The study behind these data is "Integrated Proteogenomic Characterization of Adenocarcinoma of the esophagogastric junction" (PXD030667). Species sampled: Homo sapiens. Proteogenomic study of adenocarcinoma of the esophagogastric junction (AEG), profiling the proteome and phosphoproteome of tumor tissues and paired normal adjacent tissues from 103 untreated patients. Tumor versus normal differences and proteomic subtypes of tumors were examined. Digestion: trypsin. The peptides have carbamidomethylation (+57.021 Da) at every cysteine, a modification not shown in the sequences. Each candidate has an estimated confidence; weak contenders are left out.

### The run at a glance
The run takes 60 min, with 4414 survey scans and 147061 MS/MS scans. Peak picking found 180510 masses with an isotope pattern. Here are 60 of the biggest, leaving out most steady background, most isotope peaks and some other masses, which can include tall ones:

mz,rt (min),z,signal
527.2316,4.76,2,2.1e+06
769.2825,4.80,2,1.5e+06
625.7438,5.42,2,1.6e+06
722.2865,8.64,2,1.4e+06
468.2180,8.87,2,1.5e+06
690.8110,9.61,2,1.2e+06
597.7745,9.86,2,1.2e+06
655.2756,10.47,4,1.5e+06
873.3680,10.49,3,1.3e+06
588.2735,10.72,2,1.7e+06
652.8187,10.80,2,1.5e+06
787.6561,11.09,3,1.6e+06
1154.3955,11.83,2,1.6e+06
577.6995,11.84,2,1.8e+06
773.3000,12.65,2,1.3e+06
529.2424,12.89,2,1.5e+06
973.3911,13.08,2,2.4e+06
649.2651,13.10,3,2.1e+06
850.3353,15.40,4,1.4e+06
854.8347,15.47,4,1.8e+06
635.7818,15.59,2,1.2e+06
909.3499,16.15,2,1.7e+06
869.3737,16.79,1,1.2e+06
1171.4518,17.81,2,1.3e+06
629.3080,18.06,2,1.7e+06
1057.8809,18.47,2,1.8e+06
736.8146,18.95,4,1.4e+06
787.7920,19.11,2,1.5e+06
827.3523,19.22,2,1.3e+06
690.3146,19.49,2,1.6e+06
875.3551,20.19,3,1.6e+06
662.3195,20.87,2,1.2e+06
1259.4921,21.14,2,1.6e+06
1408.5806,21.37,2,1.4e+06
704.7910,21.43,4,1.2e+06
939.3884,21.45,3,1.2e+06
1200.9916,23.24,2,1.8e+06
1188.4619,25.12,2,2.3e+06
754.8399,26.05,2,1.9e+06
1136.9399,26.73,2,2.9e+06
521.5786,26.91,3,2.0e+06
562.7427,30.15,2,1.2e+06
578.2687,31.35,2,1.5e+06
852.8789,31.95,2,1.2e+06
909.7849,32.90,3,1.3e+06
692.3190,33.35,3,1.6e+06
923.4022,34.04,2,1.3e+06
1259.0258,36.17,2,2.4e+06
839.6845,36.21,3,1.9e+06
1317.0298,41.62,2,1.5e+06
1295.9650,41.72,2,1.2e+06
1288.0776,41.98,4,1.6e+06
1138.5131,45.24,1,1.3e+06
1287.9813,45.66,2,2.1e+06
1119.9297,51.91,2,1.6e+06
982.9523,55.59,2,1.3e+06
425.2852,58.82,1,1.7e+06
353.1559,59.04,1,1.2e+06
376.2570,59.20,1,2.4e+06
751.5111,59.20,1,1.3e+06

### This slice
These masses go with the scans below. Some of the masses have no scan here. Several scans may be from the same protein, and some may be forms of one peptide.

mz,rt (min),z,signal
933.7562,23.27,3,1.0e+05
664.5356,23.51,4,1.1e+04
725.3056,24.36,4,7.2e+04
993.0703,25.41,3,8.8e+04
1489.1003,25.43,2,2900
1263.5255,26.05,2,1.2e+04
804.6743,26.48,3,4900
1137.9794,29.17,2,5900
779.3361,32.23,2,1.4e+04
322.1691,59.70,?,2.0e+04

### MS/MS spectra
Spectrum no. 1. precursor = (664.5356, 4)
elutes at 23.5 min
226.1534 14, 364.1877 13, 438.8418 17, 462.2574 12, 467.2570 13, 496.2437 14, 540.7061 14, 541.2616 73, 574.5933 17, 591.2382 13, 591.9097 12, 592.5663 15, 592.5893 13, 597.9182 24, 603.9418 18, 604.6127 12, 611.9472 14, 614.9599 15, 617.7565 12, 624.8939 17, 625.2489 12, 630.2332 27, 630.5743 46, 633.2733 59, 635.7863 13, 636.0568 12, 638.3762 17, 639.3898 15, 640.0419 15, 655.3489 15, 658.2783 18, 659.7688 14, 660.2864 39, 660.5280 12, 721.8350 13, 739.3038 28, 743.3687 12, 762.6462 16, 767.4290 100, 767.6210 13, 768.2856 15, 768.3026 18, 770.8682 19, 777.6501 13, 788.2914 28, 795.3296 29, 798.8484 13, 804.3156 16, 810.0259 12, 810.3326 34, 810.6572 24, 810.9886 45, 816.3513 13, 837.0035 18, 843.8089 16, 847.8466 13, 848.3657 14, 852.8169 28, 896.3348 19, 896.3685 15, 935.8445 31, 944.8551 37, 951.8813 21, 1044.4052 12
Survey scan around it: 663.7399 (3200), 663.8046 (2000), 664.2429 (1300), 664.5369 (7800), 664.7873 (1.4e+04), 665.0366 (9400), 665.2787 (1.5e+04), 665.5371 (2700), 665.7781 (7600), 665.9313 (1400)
Likeliest peptide: unknown

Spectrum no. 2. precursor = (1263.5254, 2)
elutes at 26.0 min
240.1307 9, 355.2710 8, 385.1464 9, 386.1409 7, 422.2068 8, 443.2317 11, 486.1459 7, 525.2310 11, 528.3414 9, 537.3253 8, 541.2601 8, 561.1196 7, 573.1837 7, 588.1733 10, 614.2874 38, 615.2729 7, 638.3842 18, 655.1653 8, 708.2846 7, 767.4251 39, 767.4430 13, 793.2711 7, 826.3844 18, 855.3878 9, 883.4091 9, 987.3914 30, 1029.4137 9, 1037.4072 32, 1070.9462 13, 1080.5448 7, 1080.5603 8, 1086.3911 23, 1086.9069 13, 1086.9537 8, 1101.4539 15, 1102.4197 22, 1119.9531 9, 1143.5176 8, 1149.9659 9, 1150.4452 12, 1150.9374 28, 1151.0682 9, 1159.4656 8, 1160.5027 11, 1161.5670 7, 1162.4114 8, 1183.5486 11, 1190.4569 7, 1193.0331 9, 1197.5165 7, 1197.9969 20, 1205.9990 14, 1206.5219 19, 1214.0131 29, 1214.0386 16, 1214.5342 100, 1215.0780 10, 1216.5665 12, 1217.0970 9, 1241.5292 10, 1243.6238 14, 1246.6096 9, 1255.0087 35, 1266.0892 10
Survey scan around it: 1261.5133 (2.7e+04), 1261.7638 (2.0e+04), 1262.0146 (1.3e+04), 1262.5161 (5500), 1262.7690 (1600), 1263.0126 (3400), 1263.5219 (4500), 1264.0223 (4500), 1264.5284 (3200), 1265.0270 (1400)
Likeliest peptide: LLKPGEEPSEYT(ph)DEEDTKDHN
Confidence: favoured, 80%
Next best: LLKPGEEPS(ph)EYTDEEDTKDHN, outside chance, 15%
Source protein: Membrane-associated progesterone receptor component 2 (PGRMC2, O15173)
Annotated peaks under the best match: y3 385.15, y5 614.29, y8 987.39, y9 1102.42, y18^2 1086.39, y19^2 1150.45, b3 355.27, b6 638.38, b7 767.43, b10 1080.56, b11 1243.62, b20^2 1197.52, y18-98^2 1037.41, y19-98^2 1101.45, y20-18^2 1198.00, b19-18^2 1119.95, p-98^2 1214.53, p-17^2 1255.01, y19^2 isotope 1150.94

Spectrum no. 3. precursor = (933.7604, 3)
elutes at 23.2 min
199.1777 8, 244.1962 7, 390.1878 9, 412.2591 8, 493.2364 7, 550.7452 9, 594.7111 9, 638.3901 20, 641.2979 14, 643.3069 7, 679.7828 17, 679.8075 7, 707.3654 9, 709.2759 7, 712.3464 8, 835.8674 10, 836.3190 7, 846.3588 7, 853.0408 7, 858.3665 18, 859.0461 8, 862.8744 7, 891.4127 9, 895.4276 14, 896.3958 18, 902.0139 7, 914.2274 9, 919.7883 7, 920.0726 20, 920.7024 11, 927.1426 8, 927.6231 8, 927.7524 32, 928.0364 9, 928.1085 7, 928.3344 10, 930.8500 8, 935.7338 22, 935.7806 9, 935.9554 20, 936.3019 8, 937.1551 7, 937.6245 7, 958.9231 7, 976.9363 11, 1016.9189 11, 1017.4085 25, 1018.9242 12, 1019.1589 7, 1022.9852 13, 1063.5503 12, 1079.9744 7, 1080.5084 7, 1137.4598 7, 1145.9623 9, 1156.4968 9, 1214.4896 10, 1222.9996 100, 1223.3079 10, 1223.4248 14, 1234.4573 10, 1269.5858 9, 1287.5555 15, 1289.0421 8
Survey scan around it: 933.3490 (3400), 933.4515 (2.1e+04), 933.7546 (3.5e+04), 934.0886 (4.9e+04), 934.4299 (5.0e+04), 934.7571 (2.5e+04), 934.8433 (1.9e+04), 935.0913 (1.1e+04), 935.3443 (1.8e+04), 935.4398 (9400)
Likeliest peptide: unidentified

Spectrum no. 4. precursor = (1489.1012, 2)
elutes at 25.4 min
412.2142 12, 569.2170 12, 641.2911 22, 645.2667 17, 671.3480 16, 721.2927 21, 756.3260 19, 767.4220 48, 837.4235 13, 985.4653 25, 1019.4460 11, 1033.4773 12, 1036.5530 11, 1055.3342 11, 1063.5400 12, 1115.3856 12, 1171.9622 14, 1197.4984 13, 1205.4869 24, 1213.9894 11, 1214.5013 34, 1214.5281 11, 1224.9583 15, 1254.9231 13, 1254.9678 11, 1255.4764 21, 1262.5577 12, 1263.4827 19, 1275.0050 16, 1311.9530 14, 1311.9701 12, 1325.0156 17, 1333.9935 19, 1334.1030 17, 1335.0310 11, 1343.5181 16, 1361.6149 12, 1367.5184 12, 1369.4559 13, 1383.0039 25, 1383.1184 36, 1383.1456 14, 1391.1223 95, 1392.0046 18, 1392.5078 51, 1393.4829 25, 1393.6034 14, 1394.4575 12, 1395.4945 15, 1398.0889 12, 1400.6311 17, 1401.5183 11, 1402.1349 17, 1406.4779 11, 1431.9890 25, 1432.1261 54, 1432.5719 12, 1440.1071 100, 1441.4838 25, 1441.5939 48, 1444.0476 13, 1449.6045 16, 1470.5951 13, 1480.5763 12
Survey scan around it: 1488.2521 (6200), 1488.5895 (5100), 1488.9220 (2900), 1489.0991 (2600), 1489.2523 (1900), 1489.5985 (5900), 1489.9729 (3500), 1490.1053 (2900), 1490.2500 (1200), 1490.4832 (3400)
Likeliest peptide: LLKPGEEPS(ph)EYT(ph)DEEDTKDHNKQD
Confidence: uncertain, 40%
Next best: LLKPGEEPS(ph)EY(ph)TDEEDTKDHNKQD, outside chance, 30%; LLKPGEEPSEY(ph)T(ph)DEEDTKDHNKQD, outside chance, 20%
Source protein: Membrane-associated progesterone receptor component 2 (PGRMC2, O15173)
Annotated peaks under the best match: y5 641.29, y6 756.33, y8 985.47, y21^2 1311.97, y23^2 1432.57, b7 767.42, y20-17^2 1254.92, y22-17^2 1367.52, p-98^2 1440.11, p-17^2 1480.58, int KPGE 412.21

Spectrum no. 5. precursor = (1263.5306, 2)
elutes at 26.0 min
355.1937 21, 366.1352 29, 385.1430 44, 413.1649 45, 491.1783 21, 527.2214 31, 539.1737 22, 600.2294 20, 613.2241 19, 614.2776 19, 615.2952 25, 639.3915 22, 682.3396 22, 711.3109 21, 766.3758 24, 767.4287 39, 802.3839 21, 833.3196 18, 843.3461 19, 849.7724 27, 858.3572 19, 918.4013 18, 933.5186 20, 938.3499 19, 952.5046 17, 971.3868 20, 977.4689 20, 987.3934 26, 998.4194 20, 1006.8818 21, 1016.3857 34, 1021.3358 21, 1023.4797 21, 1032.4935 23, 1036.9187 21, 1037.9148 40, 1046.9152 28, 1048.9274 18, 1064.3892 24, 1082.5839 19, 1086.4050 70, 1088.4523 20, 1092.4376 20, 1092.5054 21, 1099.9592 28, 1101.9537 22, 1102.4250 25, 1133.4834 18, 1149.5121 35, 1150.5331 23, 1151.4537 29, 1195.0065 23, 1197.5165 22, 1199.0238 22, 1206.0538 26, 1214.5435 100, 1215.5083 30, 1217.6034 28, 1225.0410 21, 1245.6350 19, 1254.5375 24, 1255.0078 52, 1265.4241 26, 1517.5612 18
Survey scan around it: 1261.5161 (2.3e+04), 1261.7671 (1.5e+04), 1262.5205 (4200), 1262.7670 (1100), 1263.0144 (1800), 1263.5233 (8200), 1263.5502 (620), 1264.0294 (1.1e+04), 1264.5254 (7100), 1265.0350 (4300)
Likeliest peptide: LLKPGEEPS(ph)EYTDEEDTKDHN
Confidence: uncertain, 55%
Next best: LLKPGEEPSEYT(ph)DEEDTKDHN, outside chance, 20%
Source protein: Membrane-associated progesterone receptor component 2 (PGRMC2, O15173), if the peptide is right
Annotated peaks under the best match: y3 385.14, y5 614.28, y7 858.36, y8 987.39, y9 1102.43, y18^2 1086.41, b7 767.43, b20^2 1197.52, y6-18 711.31, b9-98 933.52, b17-18^2 998.42, p-98^2 1214.54, p-18^2 1254.54, p-17^2 1255.01, int PGEE 413.16

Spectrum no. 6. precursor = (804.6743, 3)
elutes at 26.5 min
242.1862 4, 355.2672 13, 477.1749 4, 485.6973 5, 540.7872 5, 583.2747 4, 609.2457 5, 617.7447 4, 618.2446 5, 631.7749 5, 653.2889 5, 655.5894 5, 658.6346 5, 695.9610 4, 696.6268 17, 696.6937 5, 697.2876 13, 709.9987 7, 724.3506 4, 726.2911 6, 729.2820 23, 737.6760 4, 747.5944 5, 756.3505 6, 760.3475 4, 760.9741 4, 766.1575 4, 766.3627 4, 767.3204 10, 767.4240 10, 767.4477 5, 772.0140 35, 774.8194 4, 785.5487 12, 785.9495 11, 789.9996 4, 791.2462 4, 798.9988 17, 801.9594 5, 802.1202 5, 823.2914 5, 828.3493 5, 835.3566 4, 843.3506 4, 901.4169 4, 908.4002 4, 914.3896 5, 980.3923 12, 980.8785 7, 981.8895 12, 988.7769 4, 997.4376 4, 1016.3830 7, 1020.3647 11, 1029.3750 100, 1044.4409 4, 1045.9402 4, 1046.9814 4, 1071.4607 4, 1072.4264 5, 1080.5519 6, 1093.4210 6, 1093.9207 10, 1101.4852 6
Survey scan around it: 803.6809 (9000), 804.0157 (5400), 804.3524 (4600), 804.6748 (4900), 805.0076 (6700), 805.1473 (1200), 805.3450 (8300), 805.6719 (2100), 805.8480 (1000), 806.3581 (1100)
Likeliest peptide: LLKPGEEPSEYTDEEDT(ph)KDH
Confidence: uncertain, 50%
Next best: LLKPGEEPSEYT(ph)DEEDTKDH, outside chance, 15%
Source protein: Membrane-associated progesterone receptor component 2 (PGRMC2, O15173), if the peptide is right
Annotated peaks under the best match: y7^2 477.17, y13^2 823.29, y17^2 1029.38, y18^2 1093.42, y18^3 729.28, b3 355.27, b7 767.42, b10 1080.55, b10^2 540.79, b18^2 1071.46, y6-98 726.29, y8-98^2 485.70, y10-98^2 617.74, y17-98^2 980.39, y17-18^2 1020.36, y18-98^2 1044.44, b16-17^2 908.40, p-98^3 772.01, p-17^3 799.00, int LK 242.19, y10-98^2 isotope 618.24, y18^2 isotope 1093.92

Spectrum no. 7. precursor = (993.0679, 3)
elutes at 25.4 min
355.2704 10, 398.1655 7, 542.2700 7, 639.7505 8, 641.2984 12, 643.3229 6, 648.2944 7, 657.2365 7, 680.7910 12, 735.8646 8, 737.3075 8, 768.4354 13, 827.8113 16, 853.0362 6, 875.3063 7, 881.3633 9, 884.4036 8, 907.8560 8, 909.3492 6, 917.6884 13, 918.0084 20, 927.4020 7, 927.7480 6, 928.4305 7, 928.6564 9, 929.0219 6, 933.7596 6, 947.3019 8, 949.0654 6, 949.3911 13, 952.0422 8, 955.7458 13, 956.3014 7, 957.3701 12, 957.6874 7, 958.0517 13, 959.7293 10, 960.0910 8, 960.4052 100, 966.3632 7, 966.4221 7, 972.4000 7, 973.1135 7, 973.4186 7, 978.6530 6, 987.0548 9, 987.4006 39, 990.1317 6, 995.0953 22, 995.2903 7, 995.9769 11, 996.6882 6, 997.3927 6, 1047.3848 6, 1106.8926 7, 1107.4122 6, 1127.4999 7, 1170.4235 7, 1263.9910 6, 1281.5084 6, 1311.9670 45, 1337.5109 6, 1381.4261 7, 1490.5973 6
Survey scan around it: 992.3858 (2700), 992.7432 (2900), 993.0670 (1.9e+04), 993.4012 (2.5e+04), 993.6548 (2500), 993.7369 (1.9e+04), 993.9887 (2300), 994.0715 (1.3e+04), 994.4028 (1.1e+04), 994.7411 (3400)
Likeliest peptide: LLKPGEEPS(ph)EYT(ph)DEEDTKDHNKQD
Confidence: uncertain, 60%
Next best: LLKPGEEPS(ph)EY(ph)TDEEDTKDHNKQD, outside chance, 15%; LLKPGEEPS(ph)EYTDEEDT(ph)KDHNKQD, outside chance, 10%
Source protein: Membrane-associated progesterone receptor component 2 (PGRMC2, O15173)
Annotated peaks under the best match: y5 641.30, y12^2 737.31, y13^2 827.81, y14^2 909.35, y18^2 1170.42, y21^2 1311.97, b3 355.27, b17^2 1047.38, p-98^3 960.41, p-18^3 987.05, p-17^3 987.40

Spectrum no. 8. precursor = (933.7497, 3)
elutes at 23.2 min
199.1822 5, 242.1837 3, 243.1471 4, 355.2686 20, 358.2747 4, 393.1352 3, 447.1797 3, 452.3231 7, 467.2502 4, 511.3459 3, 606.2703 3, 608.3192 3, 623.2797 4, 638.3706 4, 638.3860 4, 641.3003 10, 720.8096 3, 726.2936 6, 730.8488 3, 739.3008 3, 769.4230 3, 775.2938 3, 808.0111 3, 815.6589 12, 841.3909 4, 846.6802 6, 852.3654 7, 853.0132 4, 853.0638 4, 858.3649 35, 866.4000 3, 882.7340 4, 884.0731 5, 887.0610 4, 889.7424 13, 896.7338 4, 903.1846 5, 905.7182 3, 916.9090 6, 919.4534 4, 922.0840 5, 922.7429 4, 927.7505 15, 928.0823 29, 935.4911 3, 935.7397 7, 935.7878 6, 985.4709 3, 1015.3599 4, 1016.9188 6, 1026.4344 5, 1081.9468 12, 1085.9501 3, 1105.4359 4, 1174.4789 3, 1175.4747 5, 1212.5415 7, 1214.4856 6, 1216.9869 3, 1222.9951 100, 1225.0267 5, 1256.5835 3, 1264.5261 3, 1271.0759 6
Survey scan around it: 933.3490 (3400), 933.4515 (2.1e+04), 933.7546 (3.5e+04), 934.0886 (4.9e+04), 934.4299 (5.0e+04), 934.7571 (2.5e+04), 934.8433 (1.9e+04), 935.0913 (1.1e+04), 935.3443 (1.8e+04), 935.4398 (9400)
Likeliest peptide: unknown

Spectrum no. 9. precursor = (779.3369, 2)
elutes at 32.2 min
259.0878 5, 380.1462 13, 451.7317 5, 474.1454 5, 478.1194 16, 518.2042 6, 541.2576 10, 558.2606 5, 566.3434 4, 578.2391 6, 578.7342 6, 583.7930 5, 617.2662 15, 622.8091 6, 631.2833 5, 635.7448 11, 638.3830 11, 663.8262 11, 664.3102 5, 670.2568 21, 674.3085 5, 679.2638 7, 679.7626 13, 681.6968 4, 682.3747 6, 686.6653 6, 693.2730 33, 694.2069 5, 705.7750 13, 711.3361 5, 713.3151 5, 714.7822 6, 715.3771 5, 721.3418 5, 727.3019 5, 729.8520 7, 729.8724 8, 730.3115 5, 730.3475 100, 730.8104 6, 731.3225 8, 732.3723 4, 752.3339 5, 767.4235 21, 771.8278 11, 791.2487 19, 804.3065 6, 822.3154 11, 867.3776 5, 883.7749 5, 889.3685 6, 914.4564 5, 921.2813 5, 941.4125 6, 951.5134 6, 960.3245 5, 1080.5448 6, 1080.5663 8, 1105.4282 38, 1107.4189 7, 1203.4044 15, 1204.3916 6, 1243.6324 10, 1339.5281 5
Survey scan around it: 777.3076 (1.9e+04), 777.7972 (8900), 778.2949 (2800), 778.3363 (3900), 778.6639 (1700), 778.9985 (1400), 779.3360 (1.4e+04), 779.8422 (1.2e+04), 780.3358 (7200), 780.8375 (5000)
Likeliest peptide: LLKPGEEPSEYT(ph)D
Confidence: secure, 99%
Source protein: Membrane-associated progesterone receptor component 2 (PGRMC2, O15173)
Annotated peaks: y3 478.12, y5 694.21, y6 791.25, y10 1203.40, b6 638.38, b7 767.42, b9 951.51, b10 1080.57, b11 1243.63, y3-98 380.15, y6-98 693.27, y7-98 822.32, y10-98 1105.43, y11-98^2 617.27, b12-98^2 663.83, p-98^2 730.35

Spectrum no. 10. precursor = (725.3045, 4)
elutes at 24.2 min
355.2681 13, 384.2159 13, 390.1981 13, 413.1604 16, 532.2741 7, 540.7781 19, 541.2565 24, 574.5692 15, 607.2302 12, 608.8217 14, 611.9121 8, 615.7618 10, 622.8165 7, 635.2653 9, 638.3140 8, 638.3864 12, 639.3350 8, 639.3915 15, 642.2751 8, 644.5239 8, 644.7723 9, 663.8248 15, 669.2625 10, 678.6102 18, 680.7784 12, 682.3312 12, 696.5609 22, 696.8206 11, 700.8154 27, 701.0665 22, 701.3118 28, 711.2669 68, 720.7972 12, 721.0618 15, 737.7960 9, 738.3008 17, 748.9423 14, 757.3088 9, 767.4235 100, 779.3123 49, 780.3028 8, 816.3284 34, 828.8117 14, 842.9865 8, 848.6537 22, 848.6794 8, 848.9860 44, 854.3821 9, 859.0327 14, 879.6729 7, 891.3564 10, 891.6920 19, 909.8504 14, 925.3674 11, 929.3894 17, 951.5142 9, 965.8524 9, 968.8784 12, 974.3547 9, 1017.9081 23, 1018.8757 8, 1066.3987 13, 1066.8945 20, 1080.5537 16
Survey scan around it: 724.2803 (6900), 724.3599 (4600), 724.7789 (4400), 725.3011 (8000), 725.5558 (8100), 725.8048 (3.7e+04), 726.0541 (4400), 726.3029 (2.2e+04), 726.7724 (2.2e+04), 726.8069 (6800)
Relative to scan 9, this peptide measures about 1340.53 Da heavier. Recurring here: that scan's b6, b7, b9 and b10.
Likeliest peptide: LLKPGEEPSEYTDEEDT(ph)KDHN(deam)KQD
Confidence: uncertain, 50%
Source protein: Membrane-associated progesterone receptor component 2 (PGRMC2, O15173), if the peptide is right
Annotated peaks: y3 390.20, y5 642.28, y6 757.31, y14^2 909.85, y15^2 974.35, y17^2 1066.40, y17^3 711.27, y21^3 848.65, y22^3 891.36, b3 355.27, b6 638.39, b7 767.42, b7^2 384.22, b9 951.51, b10 1080.55, b10^2 540.78, y13-98^2 779.31, y15-98^2 925.37, y15-17^2 965.85, y16-98^2 968.88, b10-17^2 532.27, b12-18^2 663.82, p-98^4 700.82, p-18^4 720.80, p-17^4 721.06, p-98^4 isotope 701.07, p-98^4 2nd isotope 701.31, y21^3 isotope 848.99, y22^3 isotope 891.69, y17^2 isotope 1066.89

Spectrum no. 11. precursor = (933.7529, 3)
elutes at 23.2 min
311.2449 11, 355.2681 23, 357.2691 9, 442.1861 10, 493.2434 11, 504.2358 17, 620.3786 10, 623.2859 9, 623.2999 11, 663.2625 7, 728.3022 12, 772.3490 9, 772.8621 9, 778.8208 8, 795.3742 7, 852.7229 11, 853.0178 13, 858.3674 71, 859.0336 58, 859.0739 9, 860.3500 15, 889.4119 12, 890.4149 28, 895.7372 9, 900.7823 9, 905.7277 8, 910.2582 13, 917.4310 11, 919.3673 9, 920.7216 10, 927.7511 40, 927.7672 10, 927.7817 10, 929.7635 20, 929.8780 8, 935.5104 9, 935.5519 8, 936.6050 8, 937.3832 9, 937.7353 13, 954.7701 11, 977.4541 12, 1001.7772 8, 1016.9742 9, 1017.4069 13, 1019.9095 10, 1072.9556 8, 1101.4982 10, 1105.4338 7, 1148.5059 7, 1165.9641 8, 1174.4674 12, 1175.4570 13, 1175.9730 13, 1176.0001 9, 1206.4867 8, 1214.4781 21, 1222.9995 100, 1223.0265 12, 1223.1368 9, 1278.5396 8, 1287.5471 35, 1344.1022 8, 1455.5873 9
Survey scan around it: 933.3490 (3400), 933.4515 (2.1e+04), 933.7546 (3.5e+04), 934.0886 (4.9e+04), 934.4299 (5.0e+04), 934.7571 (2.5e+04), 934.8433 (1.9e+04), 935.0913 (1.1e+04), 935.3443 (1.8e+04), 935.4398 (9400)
Likeliest peptide: LLKPGEEPSEYTD(-h2o)EEDTKDHNKQD
Confidence: outside chance, 10%
Next best: LLKPGEEPSEYTDEED(-h2o)TKDHNKQD, outside chance, 10%; LLKPGEEPSEYTDE(-h2o)EDTKDHNKQD, outside chance, 5%; LLKPGEEPSEYTDEEDTKD(-h2o)HNKQD, outside chance, 5%
Source protein: Membrane-associated progesterone receptor component 2 (PGRMC2, O15173), if the peptide is right
Annotated peaks under the best match: y4 504.24, y12 1455.59, y12^2 728.30, y13^2 778.82, y14^2 860.35, y20^2 1174.47, y21^2 1223.00, y22^3 858.37, b3 355.27, b20^2 1148.51, y5-18 623.29, y20-17^2 1165.96, y21-17^2 1214.48, y22-17^2 1278.54, b6-18 620.38, p-18^3 927.75

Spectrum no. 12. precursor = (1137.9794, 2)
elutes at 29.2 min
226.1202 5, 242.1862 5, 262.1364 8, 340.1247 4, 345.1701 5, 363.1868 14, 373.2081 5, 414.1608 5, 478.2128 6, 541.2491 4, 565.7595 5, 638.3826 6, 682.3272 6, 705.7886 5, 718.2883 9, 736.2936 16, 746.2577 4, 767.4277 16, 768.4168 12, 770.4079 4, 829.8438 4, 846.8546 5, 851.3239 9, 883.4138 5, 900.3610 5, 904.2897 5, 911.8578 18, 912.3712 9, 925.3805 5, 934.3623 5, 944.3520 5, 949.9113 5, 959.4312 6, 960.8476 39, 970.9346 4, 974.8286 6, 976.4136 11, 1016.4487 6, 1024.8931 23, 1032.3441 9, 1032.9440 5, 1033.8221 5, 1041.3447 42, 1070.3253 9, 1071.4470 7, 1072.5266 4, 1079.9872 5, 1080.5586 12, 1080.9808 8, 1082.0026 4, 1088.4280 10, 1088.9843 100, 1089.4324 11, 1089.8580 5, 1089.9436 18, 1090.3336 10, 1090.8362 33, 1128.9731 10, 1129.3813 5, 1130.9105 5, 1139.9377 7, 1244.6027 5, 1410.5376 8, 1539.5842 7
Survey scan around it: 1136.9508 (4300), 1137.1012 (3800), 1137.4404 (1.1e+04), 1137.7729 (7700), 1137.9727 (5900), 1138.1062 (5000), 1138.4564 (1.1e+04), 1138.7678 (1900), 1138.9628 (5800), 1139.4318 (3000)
Compared with scan 9, this peptide measures about 717.28 Da heavier. The peaks in common include scan 9's b6, b7 and b10.
Likeliest peptide: LLKPGEEPSEYT(ph)DEEDTKD
Confidence: probable, 95%
Source protein: Membrane-associated progesterone receptor component 2 (PGRMC2, O15173)
Annotated peaks: y2 262.14, y3 363.19, y4 478.21, y6 736.29, y7 851.32, y8 1032.34, y16^2 960.85, y17^2 1024.89, b6 638.38, b7 767.43, b10 1080.56, b18^2 1071.45, y3-18 345.17, y6-18 718.29, y8-98 934.36, y12-98 1410.54, y12-98^2 705.79, y12-17^2 746.26, y13-98 1539.58, y16-98^2 911.86, p-98^2 1088.98, p-18^2 1128.97, int LK 242.19

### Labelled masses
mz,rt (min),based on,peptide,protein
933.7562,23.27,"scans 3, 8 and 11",LLKPGEEPSEYTD(-h2o)EEDTKDHNKQD (only a guess),"PGRMC2, if the peptide is right"
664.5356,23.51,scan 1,unknown,-
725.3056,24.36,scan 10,LLKPGEEPSEYTDEEDT(ph)KDHN(deam)KQD (uncertain),"PGRMC2, if the peptide is right"
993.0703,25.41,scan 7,LLKPGEEPS(ph)EYT(ph)DEEDTKDHNKQD (site uncertain),PGRMC2
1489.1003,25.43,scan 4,LLKPGEEPS(ph)EYT(ph)DEEDTKDHNKQD (site uncertain),PGRMC2
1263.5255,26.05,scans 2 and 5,LLKPGEEPSEYT(ph)DEEDTKDHN (site uncertain),PGRMC2
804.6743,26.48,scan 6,LLKPGEEPSEYTDEEDT(ph)KDH (only a guess),"PGRMC2, if the peptide is right"
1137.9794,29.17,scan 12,LLKPGEEPSEYT(ph)DEEDTKD,PGRMC2
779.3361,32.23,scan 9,LLKPGEEPSEYT(ph)D,PGRMC2
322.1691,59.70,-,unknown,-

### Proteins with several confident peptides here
- Scans 2, 4, 7, 9 and 12: 4 peptides of Membrane-associated progesterone receptor component 2 (PGRMC2, O15173). These scans cover residues 200-223 of its 223 residues. Scans 5, 6, 10 and 11 may belong here too.